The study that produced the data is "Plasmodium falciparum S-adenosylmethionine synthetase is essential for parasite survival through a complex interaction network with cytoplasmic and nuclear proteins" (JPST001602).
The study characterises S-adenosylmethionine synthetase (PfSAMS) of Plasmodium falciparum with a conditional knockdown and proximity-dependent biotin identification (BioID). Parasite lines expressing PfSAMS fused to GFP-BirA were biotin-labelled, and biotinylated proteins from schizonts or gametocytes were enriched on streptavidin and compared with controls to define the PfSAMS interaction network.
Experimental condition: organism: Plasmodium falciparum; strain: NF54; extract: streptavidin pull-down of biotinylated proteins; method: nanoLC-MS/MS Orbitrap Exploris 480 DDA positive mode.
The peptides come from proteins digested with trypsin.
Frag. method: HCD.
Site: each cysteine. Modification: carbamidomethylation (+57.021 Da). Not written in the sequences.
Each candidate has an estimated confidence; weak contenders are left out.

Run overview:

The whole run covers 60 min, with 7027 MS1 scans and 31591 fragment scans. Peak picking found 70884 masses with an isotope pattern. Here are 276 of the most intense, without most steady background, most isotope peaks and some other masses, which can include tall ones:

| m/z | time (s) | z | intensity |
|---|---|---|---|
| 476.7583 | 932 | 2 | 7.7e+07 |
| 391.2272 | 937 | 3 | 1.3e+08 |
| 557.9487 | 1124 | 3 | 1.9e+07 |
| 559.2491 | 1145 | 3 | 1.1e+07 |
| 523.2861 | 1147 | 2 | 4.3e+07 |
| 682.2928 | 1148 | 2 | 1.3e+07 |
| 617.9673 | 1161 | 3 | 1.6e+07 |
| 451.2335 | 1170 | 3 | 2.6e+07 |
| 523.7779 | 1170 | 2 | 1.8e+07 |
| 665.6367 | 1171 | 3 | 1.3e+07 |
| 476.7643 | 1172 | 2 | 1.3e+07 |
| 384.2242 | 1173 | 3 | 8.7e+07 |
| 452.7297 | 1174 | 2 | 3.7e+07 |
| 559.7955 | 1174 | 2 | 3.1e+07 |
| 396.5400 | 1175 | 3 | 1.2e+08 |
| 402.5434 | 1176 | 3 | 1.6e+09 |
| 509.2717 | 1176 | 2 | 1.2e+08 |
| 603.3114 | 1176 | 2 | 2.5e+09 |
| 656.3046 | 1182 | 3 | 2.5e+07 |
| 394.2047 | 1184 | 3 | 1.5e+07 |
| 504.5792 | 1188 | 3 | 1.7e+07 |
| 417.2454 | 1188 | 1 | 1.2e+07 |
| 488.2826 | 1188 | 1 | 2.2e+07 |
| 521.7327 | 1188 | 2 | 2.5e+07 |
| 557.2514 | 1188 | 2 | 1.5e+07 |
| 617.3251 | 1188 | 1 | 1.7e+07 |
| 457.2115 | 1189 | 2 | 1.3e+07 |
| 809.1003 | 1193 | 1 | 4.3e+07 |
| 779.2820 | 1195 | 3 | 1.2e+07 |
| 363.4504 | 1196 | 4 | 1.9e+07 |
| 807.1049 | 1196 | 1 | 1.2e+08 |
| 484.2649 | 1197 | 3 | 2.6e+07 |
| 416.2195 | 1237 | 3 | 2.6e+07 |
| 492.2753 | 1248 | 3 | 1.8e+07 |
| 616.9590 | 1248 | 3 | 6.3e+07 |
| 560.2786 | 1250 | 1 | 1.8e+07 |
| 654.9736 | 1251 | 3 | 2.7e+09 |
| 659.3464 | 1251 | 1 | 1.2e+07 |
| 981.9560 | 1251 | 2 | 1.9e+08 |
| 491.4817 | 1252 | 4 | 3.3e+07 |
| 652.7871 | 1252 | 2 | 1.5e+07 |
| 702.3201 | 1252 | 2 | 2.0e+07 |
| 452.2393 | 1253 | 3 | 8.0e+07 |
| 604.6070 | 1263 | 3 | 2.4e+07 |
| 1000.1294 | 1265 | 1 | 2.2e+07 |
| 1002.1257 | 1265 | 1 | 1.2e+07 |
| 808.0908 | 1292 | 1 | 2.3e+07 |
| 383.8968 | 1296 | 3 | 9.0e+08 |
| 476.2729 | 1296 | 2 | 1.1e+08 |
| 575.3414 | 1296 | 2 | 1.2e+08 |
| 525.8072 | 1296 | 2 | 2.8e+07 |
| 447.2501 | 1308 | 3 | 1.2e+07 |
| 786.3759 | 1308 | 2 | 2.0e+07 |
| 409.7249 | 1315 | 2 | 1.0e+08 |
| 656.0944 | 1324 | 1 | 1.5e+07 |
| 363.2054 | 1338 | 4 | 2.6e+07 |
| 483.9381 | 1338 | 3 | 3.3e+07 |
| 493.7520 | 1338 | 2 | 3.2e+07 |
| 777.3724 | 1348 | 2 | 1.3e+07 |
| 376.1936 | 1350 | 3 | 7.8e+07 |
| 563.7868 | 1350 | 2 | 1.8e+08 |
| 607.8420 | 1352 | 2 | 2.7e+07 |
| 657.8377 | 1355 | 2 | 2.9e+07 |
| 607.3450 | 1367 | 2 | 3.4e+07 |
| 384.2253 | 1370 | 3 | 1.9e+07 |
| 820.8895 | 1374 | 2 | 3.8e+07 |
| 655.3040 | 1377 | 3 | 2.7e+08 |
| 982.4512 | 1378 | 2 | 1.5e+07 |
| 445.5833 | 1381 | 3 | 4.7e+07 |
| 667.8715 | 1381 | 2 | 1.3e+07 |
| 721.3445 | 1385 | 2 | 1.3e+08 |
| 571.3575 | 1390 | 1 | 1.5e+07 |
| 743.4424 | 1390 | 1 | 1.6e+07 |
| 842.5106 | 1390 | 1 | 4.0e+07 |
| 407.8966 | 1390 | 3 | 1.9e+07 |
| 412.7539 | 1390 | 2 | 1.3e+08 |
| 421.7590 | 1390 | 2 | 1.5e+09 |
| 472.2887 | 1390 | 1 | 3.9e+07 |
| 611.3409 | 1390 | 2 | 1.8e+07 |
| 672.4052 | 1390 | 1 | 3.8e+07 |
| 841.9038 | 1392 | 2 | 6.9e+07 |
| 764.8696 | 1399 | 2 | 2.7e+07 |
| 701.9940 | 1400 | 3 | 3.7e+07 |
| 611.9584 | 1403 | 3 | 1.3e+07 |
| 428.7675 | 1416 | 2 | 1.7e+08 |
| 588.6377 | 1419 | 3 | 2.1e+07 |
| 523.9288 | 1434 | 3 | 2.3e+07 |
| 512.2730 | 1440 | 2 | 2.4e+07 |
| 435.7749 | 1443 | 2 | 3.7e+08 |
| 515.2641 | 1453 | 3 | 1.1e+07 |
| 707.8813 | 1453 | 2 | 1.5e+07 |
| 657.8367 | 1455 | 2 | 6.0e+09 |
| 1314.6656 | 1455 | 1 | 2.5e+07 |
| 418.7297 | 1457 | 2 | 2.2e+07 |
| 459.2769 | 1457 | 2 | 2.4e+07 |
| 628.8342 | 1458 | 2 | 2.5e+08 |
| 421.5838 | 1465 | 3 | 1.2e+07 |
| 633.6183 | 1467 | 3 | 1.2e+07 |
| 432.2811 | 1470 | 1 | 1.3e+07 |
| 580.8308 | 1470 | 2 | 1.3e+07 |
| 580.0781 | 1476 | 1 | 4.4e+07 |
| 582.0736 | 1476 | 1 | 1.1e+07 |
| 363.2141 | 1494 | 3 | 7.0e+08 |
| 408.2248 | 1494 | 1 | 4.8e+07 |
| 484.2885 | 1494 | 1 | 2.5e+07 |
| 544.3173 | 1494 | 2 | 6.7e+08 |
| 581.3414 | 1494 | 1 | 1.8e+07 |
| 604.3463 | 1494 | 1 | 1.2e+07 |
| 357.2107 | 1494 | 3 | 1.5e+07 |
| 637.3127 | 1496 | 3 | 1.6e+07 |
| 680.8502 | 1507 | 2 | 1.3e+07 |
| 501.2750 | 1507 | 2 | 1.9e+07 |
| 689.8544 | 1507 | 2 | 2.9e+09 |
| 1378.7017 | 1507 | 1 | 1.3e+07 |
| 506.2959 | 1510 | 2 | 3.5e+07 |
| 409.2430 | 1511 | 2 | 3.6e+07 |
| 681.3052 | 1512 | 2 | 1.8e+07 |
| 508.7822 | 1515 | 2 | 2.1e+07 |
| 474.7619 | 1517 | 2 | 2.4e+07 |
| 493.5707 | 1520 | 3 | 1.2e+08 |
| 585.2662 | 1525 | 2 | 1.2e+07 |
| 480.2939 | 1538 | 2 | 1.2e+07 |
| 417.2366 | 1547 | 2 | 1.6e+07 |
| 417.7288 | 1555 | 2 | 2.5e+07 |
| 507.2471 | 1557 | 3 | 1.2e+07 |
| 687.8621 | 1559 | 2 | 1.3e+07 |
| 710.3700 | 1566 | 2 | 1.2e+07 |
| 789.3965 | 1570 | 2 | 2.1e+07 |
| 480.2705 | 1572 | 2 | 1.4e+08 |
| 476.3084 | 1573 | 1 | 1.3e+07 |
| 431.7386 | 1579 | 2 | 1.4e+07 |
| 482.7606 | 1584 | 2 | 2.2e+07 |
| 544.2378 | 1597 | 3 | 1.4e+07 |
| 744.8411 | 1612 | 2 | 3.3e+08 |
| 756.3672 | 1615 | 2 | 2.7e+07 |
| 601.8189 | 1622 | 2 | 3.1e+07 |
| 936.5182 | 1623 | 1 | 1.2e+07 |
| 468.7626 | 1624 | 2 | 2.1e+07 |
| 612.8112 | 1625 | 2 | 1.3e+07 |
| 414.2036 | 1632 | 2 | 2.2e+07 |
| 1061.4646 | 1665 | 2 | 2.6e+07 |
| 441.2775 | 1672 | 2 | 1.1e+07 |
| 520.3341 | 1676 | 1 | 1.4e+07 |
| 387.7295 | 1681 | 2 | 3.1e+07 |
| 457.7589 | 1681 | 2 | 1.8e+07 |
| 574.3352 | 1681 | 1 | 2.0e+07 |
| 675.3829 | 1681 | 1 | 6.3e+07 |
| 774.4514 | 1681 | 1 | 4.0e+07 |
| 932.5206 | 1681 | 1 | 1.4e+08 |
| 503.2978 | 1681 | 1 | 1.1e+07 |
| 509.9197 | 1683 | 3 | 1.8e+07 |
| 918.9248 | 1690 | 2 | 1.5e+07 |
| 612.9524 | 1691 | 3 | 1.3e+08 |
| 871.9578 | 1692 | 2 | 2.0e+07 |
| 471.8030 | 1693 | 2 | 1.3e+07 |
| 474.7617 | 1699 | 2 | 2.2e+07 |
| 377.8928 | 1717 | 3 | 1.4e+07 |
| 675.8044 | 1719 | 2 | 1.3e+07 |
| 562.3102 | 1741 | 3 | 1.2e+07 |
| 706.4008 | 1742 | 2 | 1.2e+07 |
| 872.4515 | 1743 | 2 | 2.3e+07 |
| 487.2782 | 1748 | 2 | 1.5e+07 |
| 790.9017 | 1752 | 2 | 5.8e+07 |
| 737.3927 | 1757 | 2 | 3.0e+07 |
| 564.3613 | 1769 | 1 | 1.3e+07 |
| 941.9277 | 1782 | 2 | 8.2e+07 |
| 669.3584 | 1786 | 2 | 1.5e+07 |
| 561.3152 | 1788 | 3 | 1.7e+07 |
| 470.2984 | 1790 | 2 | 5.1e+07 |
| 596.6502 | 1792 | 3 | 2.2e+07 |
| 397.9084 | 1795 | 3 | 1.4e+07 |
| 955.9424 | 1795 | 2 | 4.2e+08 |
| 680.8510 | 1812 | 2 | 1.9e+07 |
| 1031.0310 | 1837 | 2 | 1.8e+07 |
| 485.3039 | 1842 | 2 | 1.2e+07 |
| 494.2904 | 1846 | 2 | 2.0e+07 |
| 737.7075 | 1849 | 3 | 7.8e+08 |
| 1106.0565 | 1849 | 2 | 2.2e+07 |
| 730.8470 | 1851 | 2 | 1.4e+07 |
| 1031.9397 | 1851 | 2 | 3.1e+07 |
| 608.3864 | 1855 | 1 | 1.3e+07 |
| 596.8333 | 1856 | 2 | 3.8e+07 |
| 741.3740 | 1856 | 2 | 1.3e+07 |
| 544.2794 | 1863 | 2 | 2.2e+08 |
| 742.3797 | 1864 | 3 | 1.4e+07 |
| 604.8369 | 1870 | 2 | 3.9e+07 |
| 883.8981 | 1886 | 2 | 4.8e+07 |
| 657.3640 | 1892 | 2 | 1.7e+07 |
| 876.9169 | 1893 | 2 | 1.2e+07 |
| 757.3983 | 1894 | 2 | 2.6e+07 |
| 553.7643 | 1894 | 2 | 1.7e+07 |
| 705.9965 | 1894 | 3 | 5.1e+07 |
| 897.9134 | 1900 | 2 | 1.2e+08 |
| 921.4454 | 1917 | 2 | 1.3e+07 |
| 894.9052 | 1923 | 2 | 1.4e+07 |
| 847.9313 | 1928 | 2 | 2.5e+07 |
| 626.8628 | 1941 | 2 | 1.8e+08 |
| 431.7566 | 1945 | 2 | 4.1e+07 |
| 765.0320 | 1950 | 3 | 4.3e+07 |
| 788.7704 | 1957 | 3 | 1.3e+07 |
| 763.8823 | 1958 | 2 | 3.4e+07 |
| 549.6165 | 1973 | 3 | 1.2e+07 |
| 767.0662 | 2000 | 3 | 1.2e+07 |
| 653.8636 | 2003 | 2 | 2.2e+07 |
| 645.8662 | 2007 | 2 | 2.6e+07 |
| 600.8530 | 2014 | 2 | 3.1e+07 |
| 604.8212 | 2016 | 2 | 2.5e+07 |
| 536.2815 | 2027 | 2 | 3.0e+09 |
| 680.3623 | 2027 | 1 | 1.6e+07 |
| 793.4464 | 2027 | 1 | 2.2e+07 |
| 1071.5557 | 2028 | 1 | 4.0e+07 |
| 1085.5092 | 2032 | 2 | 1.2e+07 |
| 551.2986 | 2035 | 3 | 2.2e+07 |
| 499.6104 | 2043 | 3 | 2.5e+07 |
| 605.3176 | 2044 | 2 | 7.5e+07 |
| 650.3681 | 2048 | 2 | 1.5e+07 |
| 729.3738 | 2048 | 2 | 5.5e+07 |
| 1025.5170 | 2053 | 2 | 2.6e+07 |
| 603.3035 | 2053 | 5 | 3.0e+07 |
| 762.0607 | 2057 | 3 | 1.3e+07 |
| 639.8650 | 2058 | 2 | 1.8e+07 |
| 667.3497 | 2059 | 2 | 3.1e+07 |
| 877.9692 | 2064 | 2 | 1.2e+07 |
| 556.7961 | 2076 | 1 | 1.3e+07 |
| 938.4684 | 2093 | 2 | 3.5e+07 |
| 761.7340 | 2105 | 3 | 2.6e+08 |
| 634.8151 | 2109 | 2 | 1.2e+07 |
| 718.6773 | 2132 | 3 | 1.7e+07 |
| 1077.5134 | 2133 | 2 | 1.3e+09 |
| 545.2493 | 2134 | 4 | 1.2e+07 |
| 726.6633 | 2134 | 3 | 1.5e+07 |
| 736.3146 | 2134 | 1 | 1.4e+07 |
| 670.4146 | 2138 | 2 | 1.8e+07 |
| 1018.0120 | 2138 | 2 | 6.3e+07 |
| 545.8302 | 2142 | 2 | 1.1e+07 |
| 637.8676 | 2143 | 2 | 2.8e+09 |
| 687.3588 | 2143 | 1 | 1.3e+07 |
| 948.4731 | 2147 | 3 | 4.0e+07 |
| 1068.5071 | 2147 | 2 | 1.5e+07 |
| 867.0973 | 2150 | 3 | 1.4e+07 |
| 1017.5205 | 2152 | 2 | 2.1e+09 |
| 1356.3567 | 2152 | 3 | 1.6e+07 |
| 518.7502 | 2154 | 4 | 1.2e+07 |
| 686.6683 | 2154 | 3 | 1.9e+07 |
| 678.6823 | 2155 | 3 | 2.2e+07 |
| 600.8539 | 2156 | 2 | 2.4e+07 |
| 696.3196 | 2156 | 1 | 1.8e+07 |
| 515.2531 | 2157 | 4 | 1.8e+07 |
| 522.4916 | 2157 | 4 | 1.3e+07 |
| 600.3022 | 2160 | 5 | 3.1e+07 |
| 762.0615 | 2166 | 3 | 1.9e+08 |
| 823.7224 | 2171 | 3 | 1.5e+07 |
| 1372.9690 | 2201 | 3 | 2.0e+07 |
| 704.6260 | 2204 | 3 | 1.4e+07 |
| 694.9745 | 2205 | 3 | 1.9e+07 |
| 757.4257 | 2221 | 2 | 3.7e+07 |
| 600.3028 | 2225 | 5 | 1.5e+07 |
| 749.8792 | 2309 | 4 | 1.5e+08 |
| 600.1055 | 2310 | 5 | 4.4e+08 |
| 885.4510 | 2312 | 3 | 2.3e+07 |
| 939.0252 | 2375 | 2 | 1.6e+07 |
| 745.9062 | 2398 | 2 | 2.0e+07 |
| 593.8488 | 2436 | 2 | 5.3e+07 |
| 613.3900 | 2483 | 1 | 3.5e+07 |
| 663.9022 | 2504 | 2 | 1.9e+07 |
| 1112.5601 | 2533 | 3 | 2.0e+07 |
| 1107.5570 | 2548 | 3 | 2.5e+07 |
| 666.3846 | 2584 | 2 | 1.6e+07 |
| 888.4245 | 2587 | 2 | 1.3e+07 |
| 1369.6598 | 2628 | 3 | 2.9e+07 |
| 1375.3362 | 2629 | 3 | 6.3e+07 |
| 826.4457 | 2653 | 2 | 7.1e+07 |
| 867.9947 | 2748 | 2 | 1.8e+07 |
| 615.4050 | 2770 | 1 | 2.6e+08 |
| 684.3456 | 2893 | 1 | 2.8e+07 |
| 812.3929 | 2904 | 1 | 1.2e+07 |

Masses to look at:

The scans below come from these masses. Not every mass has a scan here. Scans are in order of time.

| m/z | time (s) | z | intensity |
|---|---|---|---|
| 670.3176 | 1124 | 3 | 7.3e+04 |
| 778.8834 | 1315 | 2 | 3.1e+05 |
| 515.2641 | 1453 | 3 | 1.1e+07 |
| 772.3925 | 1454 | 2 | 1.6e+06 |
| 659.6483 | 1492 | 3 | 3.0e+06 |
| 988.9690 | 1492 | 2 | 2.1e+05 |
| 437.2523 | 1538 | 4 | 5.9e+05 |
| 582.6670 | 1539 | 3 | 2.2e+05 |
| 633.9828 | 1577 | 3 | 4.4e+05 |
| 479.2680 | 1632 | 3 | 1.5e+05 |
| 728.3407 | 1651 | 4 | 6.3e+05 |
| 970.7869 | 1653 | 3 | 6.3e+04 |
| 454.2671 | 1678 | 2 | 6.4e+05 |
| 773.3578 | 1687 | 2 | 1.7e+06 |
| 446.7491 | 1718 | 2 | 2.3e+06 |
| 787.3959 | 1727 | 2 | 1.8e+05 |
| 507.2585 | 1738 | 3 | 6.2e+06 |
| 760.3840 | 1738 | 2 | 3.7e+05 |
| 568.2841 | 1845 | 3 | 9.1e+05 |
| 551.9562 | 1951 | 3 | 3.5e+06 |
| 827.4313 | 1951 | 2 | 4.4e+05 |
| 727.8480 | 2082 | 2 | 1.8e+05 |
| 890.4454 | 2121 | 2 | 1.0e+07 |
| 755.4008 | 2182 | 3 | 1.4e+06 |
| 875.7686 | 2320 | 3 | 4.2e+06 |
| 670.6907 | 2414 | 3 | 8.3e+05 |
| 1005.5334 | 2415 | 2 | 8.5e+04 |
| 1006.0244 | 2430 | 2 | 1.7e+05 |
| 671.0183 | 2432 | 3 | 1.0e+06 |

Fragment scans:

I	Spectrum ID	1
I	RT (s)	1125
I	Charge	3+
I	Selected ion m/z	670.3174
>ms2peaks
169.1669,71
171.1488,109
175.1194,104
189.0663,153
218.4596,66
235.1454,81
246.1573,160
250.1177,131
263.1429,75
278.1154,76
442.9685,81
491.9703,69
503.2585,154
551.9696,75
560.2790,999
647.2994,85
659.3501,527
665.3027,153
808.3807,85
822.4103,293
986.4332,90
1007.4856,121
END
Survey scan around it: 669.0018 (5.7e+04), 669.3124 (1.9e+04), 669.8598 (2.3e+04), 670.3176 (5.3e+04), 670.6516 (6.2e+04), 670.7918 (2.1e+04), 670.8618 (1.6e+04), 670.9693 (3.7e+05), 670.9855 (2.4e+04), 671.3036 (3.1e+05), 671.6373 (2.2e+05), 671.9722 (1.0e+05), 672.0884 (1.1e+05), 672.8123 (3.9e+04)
Putative IDs: not identified

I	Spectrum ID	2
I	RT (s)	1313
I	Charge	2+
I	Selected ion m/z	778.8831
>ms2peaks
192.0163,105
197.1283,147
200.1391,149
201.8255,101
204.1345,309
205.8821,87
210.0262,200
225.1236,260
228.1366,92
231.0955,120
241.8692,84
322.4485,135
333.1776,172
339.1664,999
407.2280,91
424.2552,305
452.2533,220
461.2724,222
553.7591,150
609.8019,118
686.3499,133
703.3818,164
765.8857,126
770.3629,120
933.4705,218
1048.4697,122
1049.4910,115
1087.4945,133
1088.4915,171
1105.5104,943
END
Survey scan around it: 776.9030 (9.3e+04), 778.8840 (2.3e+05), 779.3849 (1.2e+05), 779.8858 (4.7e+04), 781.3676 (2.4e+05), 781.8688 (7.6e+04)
Putative IDs:
1. [-17.0265]-QINIGDTENQKEGK, 99%
Assigned peaks:
339.1664: b3
1105.5104: y10
204.1345: y2
424.2552: a4
225.1236: b2
461.2724: y4
452.2533: b4
933.4705: y8
333.1776: y3
1088.4915: y10-NH3
200.1391: int IN-CO
197.1283: a2
686.3499: y6-NH3
1087.4945: y10-H2O
231.0955: int TE
770.3629: p-NH3(2+)
609.8019: y11(2+)
228.1366: int IN

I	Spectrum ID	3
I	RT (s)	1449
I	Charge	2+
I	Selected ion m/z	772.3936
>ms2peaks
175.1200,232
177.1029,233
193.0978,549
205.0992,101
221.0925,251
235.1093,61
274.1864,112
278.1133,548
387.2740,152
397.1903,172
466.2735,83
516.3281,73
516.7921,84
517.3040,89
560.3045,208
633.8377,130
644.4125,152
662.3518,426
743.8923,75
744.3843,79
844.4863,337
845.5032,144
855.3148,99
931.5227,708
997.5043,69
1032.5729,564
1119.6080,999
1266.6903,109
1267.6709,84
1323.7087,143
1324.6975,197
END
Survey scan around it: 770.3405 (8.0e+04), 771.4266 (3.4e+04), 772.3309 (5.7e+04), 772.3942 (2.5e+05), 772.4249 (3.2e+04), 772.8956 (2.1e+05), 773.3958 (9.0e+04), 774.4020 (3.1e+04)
Putative IDs:
1. GYGFSTSAEKEIVR, 99%
Assigned peaks:
1119.6080: y10
931.5227: y8
1032.5729: y9
193.0978: a2
278.1133: b3
662.3518: y12(2+)
844.4863: y7
221.0925: b2
177.1029: int GF-CO
175.1200: y1
560.3045: y10(2+)
387.2740: y3
644.4125: y5
1323.7087: y12
633.8377: y11(2+)
274.1864: y2
1266.6903: y11
205.0992: int GF
516.7921: y9(2+)
743.8923: y13(2+)
235.1093: int FS

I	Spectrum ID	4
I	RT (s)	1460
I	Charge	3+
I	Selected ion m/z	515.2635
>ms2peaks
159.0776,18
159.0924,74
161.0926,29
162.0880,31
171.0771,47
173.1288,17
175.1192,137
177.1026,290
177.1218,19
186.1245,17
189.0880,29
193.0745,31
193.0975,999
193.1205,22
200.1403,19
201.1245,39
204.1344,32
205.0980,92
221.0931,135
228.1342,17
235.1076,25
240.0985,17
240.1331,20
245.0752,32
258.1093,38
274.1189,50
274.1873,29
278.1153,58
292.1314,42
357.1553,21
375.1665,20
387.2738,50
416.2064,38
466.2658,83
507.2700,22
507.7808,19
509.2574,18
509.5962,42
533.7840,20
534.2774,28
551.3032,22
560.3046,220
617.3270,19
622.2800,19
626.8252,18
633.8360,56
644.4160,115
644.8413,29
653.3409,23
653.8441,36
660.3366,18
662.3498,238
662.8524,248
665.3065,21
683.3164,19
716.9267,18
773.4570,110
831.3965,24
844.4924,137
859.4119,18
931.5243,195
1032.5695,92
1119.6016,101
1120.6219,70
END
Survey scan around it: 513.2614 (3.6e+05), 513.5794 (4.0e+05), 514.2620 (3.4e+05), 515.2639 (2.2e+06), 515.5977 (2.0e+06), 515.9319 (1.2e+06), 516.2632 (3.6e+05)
The same neutral mass as scan 3, in a different charge state and at about the same time. The peaks in common include that scan's y5, y7, y8, y9, y10, y10(2+), y11(2+) and y12(2+).
Putative IDs:
1. GYGFSTSAEKEIVR, 99%
Assigned peaks:
193.0975: a2
177.1026: int GF-CO
662.8524: y12(2+) iso1
662.3498: y12(2+)
560.3046: y10(2+)
931.5243: y8
844.4924: y7
175.1192: y1
221.0931: b2
644.4160: y5
773.4570: y6
1119.6016: y10
205.0980: int GF
1032.5695: y9
466.2658: y8(2+)
278.1153: b3
633.8360: y11(2+)
274.1189: int GFS-H2O
387.2738: y3
171.0771: int ST-H2O
509.5962: p-NH3(3+)
292.1314: int GFS
653.8441: y12-NH3(2+)
274.1873: y2
189.0880: int ST
161.0926: int ST-CO
235.1076: int FS
653.3409: y12-H2O(2+)
551.3032: y10-H2O(2+)
507.7808: y9-H2O(2+)
159.0776: int SA
509.2574: p-H2O(3+)

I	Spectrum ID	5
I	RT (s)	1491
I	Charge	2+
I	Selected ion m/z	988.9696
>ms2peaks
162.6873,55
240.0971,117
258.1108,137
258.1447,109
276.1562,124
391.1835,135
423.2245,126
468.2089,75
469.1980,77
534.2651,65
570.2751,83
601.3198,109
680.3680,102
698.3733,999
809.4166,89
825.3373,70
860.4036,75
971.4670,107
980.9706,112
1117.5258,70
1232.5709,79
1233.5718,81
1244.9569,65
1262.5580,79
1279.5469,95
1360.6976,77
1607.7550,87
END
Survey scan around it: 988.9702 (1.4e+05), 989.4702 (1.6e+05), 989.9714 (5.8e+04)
Putative IDs:
1. EQLDMKDAGYQPPLDEK, 90%
Assigned peaks:
698.3733: y6
258.1108: b2
391.1835: y3
423.2245: int PPLD
276.1562: y2
240.0971: b2-H2O
258.1447: y2-H2O
601.3198: y5
971.4670: y8-H2O
680.3680: y6-H2O
1279.5469: b11
809.4166: y7-NH3
1233.5718: y11 iso1
1262.5580: b11-NH3
1232.5709: y11
469.1980: b4-NH3
1360.6976: y12
468.2089: b4-H2O
860.4036: y15(2+)

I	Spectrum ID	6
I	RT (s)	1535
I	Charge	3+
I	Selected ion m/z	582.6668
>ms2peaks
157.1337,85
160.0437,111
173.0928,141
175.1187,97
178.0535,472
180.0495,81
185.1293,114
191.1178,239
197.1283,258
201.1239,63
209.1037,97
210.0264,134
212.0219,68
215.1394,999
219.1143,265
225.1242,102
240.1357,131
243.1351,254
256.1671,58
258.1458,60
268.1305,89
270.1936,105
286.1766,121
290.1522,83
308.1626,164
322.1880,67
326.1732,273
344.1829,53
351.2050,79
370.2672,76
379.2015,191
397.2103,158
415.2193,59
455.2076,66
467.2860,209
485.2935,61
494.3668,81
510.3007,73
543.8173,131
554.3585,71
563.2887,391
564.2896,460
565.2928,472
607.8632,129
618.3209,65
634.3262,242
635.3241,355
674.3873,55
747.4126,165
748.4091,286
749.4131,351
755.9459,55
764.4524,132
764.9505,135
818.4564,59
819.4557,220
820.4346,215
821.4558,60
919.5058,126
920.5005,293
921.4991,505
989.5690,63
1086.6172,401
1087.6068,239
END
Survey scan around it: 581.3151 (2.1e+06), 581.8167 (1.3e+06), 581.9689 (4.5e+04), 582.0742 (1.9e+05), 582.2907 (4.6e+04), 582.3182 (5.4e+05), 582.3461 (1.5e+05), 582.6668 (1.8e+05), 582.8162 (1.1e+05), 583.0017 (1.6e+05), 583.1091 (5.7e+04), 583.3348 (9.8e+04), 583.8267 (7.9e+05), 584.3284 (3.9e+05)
Putative IDs:
1. FAALEKPTTLELKER, 90%
Assigned peaks:
1086.6172: y9
219.1143: b2
191.1178: a2
764.9505: y13(2+) iso1
764.4524: y13(2+)
543.8173: y9(2+)
607.8632: y10(2+)
175.1187: y1
290.1522: b3
989.5690: y8
674.3873: y5
Further peaks fit a co-eluting peptide: EITALAPSTMK/2 at m/z 581.31, with b2 243.1351, b3 344.1829, y3 379.2015, b4 415.2193, y5 563.2887, y6 634.3262, y7 747.4126

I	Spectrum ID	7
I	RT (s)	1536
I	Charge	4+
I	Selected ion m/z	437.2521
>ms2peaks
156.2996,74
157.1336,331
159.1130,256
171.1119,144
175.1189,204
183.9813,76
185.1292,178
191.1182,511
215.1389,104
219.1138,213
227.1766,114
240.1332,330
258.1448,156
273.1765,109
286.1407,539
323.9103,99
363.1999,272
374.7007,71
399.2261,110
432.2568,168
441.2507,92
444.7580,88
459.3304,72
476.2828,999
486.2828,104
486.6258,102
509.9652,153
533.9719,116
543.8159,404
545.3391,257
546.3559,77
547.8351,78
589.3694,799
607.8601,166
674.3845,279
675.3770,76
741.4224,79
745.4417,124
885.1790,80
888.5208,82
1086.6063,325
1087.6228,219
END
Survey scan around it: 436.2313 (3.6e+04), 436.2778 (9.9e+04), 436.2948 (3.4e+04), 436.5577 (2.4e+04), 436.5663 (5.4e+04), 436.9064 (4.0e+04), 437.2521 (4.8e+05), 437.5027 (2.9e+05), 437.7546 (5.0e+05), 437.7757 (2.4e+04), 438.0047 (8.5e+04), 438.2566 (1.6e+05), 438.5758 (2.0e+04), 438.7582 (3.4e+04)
The same neutral mass as scan 6, in a different charge state and at about the same time. The peaks in common include that scan's b2, y1, y5, y9, y9(2+) and y10(2+).
Putative IDs:
1. FAALEKPTTLELKER, 99%
Assigned peaks:
191.1182: a2
543.8159: y9(2+)
1086.6063: y9
674.3845: y5
545.3391: y4
219.1138: b2
175.1189: y1
432.2568: y3
607.8601: y10(2+)
509.9652: y13(3+)
273.1765: y4(2+)
486.2828: y12(3+)
444.7580: y7(2+)
888.5208: y7
Further peaks fit a co-eluting peptide: DGLILTSR/2 at m/z 437.75, with b3 286.1407, y3 363.1999, b4 399.2261, y4 476.2828, y5 589.3694

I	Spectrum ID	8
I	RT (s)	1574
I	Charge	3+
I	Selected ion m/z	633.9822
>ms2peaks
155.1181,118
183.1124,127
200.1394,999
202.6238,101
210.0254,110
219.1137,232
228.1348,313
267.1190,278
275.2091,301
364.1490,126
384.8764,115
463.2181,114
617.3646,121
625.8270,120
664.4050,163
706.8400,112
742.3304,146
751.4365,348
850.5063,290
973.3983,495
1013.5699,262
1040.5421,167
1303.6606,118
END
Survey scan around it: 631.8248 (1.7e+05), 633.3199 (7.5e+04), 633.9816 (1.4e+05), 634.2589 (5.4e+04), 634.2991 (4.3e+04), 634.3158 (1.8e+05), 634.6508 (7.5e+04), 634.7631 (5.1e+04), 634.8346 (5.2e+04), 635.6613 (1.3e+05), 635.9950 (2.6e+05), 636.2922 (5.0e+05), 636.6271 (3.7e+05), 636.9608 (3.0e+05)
Putative IDs:
1. NLNQQCEYVSFEIKK, 90%
Assigned peaks:
200.1394: a2
751.4365: y6
228.1348: b2
275.2091: y2
850.5063: y7
1013.5699: y8
664.4050: y5
364.1490: int SFE
463.2181: int VSFE

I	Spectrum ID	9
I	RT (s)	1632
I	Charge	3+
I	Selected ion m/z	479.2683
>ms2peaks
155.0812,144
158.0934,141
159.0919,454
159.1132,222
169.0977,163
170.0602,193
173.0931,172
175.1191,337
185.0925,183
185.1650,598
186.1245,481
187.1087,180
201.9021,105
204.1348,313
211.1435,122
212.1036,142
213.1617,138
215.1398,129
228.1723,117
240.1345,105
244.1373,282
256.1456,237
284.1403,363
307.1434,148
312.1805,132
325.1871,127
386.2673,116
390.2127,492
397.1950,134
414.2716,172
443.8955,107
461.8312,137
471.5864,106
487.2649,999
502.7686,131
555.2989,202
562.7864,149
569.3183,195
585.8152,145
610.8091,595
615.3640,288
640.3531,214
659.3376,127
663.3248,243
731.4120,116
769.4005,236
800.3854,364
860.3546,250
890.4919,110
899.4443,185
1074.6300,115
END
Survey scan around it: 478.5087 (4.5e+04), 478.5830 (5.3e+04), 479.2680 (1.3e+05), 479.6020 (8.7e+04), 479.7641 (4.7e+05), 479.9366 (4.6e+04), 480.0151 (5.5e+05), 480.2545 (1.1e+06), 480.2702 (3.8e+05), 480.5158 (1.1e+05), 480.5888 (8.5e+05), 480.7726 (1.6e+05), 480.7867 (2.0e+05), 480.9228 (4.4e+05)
Putative IDs:
1. VINPLVHCITNR, 99%
Assigned peaks:
185.1650: a2
390.2127: y3
800.3854: y6
175.1191: y1
663.3248: y5
555.2989: y9(2+)
158.0934: y1-NH3
213.1617: b2
325.1871: int INP

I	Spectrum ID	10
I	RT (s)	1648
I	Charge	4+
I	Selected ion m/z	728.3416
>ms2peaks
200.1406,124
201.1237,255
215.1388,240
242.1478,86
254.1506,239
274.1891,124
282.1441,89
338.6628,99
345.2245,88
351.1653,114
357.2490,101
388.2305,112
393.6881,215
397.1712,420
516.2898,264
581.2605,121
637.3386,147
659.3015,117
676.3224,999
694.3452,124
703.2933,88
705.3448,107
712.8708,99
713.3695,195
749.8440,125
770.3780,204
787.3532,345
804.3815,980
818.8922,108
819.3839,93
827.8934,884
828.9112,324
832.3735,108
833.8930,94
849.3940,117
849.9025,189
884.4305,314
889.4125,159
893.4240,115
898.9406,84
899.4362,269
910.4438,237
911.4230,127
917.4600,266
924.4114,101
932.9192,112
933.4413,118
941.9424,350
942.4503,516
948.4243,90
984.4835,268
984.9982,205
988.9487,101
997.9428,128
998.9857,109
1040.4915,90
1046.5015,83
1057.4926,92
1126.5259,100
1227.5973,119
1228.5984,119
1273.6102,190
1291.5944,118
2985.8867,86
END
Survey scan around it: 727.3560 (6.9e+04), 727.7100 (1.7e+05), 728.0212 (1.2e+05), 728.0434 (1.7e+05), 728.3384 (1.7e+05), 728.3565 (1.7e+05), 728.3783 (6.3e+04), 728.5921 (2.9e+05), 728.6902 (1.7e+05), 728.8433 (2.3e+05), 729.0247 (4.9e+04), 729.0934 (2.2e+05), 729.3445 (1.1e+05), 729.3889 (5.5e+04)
Putative IDs:
1. ELSHNITDFSFKEDNSEIQCQNVR, 99%
Assigned peaks:
676.3224: y5
804.3815: y6
787.3532: y6-NH3
917.4600: y7
516.2898: y4
201.1237: int LS
215.1388: a2
910.4438: b8
1273.6102: b11-H2O
889.4125: b15(2+)
694.3452: b6
274.1891: y2
581.2605: b5
1291.5944: b11
659.3015: y5-NH3
932.9192: b16(2+)
388.2305: y3
832.3735: b14(2+)
924.4114: b16-NH3(2+)
988.9487: b17-NH3(2+)
1126.5259: b10-H2O
338.6628: y5(2+)
1057.4926: b9
242.1478: int IQ
1046.5015: y8

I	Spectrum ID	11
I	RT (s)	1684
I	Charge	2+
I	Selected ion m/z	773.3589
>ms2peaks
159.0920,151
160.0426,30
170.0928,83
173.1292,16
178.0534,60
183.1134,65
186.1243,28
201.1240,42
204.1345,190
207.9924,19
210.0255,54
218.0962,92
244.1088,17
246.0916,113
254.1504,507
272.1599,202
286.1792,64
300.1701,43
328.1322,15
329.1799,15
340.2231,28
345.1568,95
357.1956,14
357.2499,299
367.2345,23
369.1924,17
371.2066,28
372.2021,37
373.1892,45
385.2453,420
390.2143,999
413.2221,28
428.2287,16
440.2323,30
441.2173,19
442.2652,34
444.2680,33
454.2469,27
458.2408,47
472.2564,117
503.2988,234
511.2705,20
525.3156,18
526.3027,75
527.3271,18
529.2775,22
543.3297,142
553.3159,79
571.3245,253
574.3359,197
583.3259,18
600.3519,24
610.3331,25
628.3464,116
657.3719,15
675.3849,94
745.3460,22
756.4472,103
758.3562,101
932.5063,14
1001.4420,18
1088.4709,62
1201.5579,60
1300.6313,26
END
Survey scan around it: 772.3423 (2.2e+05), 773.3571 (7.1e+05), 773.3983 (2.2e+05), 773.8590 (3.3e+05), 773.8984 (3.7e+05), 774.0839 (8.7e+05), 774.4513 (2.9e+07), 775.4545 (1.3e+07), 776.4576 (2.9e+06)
Putative IDs:
1. NMVLSNEPGYYMK, 90%
Assigned peaks:
246.0916: b2
758.3562: y6
345.1568: b3
218.0962: a2
1088.4709: y9
1201.5579: y10
458.2408: b4
440.2323: b4-H2O
1300.6313: y11
441.2173: y3
1001.4420: y8
328.1322: b3-NH3

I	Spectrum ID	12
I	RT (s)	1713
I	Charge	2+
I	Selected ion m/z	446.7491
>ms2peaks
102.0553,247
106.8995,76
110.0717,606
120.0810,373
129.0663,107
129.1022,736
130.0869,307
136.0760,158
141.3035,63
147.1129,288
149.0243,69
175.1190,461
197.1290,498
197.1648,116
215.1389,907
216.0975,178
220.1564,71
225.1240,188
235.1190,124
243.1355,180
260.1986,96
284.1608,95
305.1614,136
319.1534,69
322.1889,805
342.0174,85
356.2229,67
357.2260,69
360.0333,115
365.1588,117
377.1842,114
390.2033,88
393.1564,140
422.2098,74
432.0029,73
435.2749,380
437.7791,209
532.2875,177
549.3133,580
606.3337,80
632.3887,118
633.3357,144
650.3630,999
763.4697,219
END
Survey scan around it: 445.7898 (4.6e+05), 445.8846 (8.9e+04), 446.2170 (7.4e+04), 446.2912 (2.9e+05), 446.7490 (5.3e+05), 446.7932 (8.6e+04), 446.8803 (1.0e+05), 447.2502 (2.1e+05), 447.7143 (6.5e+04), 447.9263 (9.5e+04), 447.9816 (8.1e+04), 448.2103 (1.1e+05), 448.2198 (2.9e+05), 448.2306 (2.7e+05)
Putative IDs:
1. ELTNIFR, 70%
2. EITNLFR, 25%
Assigned peaks under the best match:
650.3630: y5
215.1389: a2
322.1889: y2
549.3133: y4
175.1190: y1
435.2749: y3
120.0810: imm(F)
102.0553: a1
225.1240: b2-H2O
243.1355: b2
216.0975: int TN
532.2875: y4-NH3
633.3357: y5-NH3
305.1614: y2-NH3

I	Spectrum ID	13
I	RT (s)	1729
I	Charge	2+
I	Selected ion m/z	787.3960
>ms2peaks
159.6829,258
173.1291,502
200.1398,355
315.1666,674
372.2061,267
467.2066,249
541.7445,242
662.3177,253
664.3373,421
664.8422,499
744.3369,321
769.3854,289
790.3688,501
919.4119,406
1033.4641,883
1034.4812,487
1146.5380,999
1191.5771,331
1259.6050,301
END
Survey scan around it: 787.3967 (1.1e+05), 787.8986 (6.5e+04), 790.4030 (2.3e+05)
Putative IDs:
1. SLNILNEEGDINSR, 90%
Assigned peaks:
1146.5380: y10
1033.4641: y9
315.1666: b3
173.1291: a2
790.3688: y7
919.4119: y8

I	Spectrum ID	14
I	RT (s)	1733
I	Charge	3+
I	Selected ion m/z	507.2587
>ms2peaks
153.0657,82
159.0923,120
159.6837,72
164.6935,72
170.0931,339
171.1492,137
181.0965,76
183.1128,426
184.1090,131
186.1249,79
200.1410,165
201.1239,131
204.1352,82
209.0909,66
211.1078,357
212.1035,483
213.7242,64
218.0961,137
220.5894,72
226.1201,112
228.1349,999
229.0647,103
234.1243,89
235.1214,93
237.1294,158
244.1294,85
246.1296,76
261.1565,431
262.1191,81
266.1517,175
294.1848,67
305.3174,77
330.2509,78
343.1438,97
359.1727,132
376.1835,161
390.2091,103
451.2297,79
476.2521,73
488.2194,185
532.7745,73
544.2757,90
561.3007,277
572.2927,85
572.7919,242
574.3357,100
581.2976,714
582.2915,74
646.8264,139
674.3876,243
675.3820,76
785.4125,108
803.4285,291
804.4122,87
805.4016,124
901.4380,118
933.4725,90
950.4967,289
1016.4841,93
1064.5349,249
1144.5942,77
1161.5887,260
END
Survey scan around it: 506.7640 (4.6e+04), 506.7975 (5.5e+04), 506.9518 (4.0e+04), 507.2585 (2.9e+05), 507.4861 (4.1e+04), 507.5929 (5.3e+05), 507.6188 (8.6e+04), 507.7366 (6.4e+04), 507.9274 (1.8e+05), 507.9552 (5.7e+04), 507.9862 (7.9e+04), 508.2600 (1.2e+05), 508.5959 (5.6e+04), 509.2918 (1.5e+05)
Putative IDs:
1. LNMPNFELGKDNK, 99%
Assigned peaks:
228.1349: b2
581.2976: y10(2+)
212.1035: int PN
261.1565: y2
211.1078: b2-NH3
803.4285: y7
950.4967: y8
561.3007: y5
1161.5887: y10
1064.5349: y9
674.3876: y6
572.7919: b10(2+)
200.1410: a2
376.1835: y3
646.8264: y11(2+)
359.1727: b3
184.1090: int PN-CO
785.4125: y7-H2O
343.1438: int NMP
1016.4841: b9
544.2757: y5-NH3
933.4725: y8-NH3
234.1243: int NF-CO
572.2927: y10-H2O(2+)
244.1294: y2-NH3
262.1191: int NF
186.1249: int GK
1144.5942: b10
532.7745: y9(2+)

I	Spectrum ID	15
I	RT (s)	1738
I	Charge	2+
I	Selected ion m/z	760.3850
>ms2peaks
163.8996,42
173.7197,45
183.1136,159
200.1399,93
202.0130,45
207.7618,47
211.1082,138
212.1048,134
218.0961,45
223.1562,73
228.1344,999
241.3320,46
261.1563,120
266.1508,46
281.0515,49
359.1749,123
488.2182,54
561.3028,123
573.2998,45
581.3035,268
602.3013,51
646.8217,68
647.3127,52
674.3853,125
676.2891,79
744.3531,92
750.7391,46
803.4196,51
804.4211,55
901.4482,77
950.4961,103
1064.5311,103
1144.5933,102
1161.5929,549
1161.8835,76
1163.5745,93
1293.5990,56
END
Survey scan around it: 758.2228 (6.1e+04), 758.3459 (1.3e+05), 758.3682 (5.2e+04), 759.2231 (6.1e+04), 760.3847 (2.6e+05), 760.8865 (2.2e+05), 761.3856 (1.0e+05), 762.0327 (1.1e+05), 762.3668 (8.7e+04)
Same neutral mass as scan 14, at another charge and at about the same time. The peaks in common include that scan's y5, y6, y7, y8, y9, y10, y10(2+) and y11(2+).
Putative IDs:
1. LNMPNFELGKDNK, 99%
Assigned peaks:
228.1344: b2
1161.5929: y10
581.3035: y10(2+)
211.1082: b2-NH3
212.1048: int PN
674.3853: y6
561.3028: y5
359.1749: b3
261.1563: y2
950.4961: y8
1064.5311: y9
1144.5933: b10
200.1399: a2
646.8217: y11(2+)
488.2182: int PNFE
803.4196: y7

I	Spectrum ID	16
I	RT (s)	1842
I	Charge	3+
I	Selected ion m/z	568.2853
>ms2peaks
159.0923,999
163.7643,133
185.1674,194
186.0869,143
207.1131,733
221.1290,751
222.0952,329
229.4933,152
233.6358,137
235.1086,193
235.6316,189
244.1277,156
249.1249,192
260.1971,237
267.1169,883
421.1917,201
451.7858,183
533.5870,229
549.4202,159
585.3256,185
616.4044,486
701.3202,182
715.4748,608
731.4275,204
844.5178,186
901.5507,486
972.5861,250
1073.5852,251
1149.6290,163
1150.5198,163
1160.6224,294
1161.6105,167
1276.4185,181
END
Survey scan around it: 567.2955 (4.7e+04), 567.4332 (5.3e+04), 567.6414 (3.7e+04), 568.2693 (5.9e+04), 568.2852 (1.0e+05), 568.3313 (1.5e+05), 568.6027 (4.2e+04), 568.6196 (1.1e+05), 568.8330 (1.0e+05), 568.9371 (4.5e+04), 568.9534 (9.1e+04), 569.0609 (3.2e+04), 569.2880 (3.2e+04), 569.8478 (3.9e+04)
Putative IDs:
1. MYTFSDNIDDKILK, 90%
Assigned peaks:
267.1169: a2
616.4044: y5
1160.6224: y10
1073.5852: y9
260.1971: y2
731.4275: y6
844.5178: y7

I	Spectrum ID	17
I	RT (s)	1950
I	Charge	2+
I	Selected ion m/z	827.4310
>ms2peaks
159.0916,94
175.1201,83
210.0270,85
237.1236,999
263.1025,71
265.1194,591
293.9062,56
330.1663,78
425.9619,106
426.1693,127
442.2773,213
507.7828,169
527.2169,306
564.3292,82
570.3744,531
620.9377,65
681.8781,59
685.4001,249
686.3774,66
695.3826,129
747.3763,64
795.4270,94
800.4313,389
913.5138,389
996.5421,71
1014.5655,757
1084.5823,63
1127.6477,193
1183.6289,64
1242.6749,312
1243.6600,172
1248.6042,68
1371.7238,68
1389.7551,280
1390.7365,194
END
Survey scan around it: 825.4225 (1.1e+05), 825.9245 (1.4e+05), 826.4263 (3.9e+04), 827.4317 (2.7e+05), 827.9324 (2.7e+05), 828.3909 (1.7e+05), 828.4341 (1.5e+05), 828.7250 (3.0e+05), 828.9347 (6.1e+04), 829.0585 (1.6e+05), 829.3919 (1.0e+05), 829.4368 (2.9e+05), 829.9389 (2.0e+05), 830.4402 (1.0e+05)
Putative IDs:
1. TYFDITIDDKPLGR, 99%
Assigned peaks:
237.1236: a2
1014.5655: y9
265.1194: b2
570.3744: y5
913.5138: y8
800.4313: y7
1242.6749: y11
527.2169: b4
1389.7551: y12
685.4001: y6
442.2773: y4
1127.6477: y10
507.7828: y9(2+)
695.3826: y12(2+)
426.1693: int YFD
175.1201: y1
564.3292: y10(2+)
330.1663: int DIT
263.1025: int FD
1371.7238: y12-H2O
686.3774: y12-H2O(2+)

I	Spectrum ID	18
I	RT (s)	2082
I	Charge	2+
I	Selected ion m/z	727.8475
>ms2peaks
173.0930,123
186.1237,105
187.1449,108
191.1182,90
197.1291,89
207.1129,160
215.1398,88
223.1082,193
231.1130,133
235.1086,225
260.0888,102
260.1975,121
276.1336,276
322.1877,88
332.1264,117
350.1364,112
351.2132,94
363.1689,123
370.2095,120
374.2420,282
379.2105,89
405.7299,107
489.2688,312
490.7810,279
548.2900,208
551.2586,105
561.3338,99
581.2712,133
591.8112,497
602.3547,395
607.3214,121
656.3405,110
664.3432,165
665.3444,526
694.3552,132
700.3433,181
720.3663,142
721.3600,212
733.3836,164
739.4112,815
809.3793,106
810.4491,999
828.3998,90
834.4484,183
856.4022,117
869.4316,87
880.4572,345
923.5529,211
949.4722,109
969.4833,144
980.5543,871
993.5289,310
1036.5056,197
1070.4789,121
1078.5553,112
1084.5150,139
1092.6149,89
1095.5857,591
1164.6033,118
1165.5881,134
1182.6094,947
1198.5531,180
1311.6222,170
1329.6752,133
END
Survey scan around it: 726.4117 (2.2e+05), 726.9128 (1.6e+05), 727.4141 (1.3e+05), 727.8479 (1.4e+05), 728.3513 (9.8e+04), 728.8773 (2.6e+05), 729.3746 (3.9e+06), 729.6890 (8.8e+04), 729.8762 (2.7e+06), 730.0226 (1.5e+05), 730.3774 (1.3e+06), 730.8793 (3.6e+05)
Putative IDs:
1. EASEGIFYFYTK, 45%
2. another sequence or form, 55%
Assigned peaks:
721.3600: y5
173.0930: a2

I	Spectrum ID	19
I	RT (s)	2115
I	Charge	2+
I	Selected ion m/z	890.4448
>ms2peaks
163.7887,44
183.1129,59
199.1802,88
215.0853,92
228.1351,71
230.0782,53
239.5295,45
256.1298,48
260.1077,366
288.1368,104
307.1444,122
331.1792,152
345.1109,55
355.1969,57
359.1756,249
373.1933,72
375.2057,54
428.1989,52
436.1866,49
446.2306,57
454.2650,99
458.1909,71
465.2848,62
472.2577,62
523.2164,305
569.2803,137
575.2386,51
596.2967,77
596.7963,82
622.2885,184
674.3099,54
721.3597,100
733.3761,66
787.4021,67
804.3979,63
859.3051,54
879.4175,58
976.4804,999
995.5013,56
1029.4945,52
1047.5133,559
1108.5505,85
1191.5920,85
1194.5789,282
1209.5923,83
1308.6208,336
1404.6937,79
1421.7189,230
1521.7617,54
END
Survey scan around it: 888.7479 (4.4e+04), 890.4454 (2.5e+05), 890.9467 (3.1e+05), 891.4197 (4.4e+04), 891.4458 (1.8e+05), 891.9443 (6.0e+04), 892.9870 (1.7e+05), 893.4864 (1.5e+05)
Putative IDs:
1. AGMVLNFAPSAVVSECK, 99%
Assigned peaks:
976.4804: y9
1047.5133: y10
260.1077: b3
1308.6208: y12
523.2164: y4
1194.5789: y11
359.1756: b4
1421.7189: y13
622.2885: y5
331.1792: a4
569.2803: b6-NH3
307.1444: y2
288.1368: int GMV
721.3597: y6
454.2650: int PSAVV
1404.6937: y13-NH3
228.1351: int LN
733.3761: b7
804.3979: b8
472.2577: b5
879.4175: y8
355.1969: int PSAV
375.2057: int LNF
1029.4945: y10-H2O
436.1866: y3
256.1298: int APS

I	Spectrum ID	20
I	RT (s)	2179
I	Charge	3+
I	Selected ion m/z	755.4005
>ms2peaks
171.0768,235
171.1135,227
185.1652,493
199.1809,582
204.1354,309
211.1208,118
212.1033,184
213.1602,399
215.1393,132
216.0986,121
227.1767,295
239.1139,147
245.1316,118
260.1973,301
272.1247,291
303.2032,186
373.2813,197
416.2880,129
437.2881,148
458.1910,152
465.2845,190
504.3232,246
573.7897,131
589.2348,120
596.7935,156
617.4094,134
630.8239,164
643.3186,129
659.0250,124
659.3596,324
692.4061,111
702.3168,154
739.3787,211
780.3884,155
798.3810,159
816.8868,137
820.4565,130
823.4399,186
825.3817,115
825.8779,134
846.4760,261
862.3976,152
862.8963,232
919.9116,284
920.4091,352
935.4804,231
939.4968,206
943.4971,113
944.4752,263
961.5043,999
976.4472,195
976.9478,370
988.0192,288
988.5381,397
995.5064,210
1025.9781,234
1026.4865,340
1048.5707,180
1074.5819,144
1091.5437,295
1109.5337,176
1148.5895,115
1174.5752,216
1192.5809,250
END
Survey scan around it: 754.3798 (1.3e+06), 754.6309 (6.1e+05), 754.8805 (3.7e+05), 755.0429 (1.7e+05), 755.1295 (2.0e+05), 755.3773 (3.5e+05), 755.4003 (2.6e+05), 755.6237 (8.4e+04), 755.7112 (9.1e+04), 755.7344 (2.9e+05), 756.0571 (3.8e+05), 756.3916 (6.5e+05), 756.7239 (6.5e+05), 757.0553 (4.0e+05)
Putative IDs:
1. STTPPLYKDNVLDQFELVGK, 90%
Assigned peaks:
204.1354: y2
272.1247: b3-H2O
988.0192: y17(2+)
171.0768: b2-H2O
935.4804: y8
939.4968: y16(2+)
303.2032: y3
1048.5707: y9
820.4565: y7
416.2880: y4
659.0250: y17(3+)
692.4061: y6

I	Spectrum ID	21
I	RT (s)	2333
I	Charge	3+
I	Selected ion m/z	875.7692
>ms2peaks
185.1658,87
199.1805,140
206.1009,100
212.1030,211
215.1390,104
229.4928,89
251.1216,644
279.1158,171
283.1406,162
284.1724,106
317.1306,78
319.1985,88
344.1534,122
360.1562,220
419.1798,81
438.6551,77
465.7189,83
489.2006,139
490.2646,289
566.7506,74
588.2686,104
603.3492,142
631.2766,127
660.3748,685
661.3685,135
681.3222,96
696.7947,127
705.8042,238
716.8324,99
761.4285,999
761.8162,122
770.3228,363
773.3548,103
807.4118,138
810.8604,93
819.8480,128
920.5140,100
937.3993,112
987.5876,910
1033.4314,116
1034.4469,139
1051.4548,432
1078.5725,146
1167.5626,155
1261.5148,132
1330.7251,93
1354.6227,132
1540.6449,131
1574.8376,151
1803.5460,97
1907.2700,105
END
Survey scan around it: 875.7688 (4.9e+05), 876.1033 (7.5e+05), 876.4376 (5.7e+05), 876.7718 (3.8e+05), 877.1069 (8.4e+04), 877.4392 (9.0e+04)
Putative IDs:
1. MFTGNEEKNPFDEVIITGLGNATK, 99%
Assigned peaks:
761.4285: y8
987.5876: y10
660.3748: y7
251.1216: a2
1051.4548: b9
770.3228: b13(2+)
490.2646: y5
705.8042: b12(2+)
360.1562: int PFD
212.1030: int NP
279.1158: b2
1574.8376: y15
603.3492: y6
489.2006: int PFDE
819.8480: b14(2+)
696.7947: b12-H2O(2+)
761.8162: b13-NH3(2+)
1033.4314: b9-H2O
937.3993: b8
215.1390: int IT
588.2686: int PFDEV
1330.7251: y13
810.8604: b14-H2O(2+)
319.1985: y3
419.1798: b4-H2O

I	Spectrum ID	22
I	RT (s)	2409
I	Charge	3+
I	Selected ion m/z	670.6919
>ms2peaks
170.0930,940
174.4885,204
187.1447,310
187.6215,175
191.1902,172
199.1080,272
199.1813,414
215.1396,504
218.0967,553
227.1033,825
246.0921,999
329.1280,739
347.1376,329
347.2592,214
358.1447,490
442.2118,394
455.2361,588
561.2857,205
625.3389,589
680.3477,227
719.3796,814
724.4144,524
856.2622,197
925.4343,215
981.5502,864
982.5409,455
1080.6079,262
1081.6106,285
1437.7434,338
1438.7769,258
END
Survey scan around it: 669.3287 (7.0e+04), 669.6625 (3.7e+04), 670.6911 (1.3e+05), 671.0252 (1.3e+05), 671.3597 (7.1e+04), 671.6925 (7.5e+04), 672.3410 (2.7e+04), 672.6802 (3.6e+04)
Putative IDs:
1. NMTIIPEMVGSIVAVHNGK, 90%
Assigned peaks:
246.0921: b2
981.5502: y10
227.1033: int PE
719.3796: y14(2+)
329.1280: b3-H2O
625.3389: y6
455.2361: y4
218.0967: a2
724.4144: y7
215.1396: int TI
358.1447: int PEM
442.2118: b4-H2O
1437.7434: y14
347.1376: b3
187.1447: int TI-CO
1081.6106: y11 iso1
199.1080: int PE-CO
1080.6079: y11

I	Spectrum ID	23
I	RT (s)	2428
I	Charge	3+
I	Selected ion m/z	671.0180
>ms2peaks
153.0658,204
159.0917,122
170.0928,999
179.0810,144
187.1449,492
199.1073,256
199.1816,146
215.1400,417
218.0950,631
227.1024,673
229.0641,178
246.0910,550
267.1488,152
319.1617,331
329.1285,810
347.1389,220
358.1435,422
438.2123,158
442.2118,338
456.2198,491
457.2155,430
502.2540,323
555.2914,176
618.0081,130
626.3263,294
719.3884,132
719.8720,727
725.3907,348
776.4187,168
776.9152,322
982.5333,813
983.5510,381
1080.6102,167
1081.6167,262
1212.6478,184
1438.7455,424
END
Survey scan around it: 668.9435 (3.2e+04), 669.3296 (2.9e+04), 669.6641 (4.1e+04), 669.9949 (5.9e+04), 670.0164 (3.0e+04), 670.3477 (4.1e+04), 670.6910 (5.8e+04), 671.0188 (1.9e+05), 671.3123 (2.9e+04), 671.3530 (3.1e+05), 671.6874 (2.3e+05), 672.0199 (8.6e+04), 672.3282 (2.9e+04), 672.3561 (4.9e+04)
Relative to scan 22, this peptide measures about 0.98 Da heavier. Shared peaks include scan 22's b2 and b3. Shifted by that mass: that scan's y4 to 456.2198, y6 to 626.3263, y7 to 725.3907, y10 to 982.5333, y14 to 1438.7455.
Putative IDs:
1. NMTIIPEMVGSIVAVHN[+0.9840]GK, 95%
Assigned peaks:
982.5333: y10
329.1285: b3-H2O
719.8720: y14(2+)
227.1024: int PE
218.0950: a2
246.0910: b2
187.1449: int TI-CO
456.2198: y4
457.2155: int PEMV
1438.7455: y14
358.1435: int PEM
215.1400: int TI
725.3907: y7
442.2118: b4-H2O
319.1617: y3
626.3263: y6
1081.6167: y11
199.1073: int PE-CO
347.1389: b3
1212.6478: y12
229.0641: b2-NH3
555.2914: y5
776.4187: y15(2+)
438.2123: y4-H2O

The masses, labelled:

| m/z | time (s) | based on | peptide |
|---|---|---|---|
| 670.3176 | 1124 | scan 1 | no label |
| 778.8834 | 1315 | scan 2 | [-17.0265]-QINIGDTENQKEGK |
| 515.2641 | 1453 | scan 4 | GYGFSTSAEKEIVR |
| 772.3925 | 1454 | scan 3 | GYGFSTSAEKEIVR |
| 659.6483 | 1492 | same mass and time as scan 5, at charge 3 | EQLDMKDAGYQPPLDEK |
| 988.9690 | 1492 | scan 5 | EQLDMKDAGYQPPLDEK |
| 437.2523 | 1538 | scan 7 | FAALEKPTTLELKER |
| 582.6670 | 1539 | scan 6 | FAALEKPTTLELKER |
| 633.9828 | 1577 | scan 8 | NLNQQCEYVSFEIKK |
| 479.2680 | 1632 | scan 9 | VINPLVHCITNR |
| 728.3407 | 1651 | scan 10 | ELSHNITDFSFKEDNSEIQCQNVR |
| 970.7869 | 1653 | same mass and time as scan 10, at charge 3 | ELSHNITDFSFKEDNSEIQCQNVR |
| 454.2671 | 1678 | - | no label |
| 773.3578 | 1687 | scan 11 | NMVLSNEPGYYMK |
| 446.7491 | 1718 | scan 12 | ELTNIFR (I or L uncertain) |
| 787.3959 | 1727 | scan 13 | SLNILNEEGDINSR |
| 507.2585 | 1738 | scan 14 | LNMPNFELGKDNK |
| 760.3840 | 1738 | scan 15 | LNMPNFELGKDNK |
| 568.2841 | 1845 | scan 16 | MYTFSDNIDDKILK |
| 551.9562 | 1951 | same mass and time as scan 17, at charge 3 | TYFDITIDDKPLGR |
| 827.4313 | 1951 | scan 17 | TYFDITIDDKPLGR |
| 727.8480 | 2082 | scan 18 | EASEGIFYFYTK (only a guess) |
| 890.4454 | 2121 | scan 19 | AGMVLNFAPSAVVSECK |
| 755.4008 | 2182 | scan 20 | STTPPLYKDNVLDQFELVGK |
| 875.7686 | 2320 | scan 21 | MFTGNEEKNPFDEVIITGLGNATK |
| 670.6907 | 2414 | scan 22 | NMTIIPEMVGSIVAVHNGK |
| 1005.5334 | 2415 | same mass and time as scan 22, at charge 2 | NMTIIPEMVGSIVAVHNGK |
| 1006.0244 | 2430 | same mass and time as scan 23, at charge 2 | NMTIIPEMVGSIVAVHN[+0.9840]GK |
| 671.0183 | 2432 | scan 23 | NMTIIPEMVGSIVAVHN[+0.9840]GK |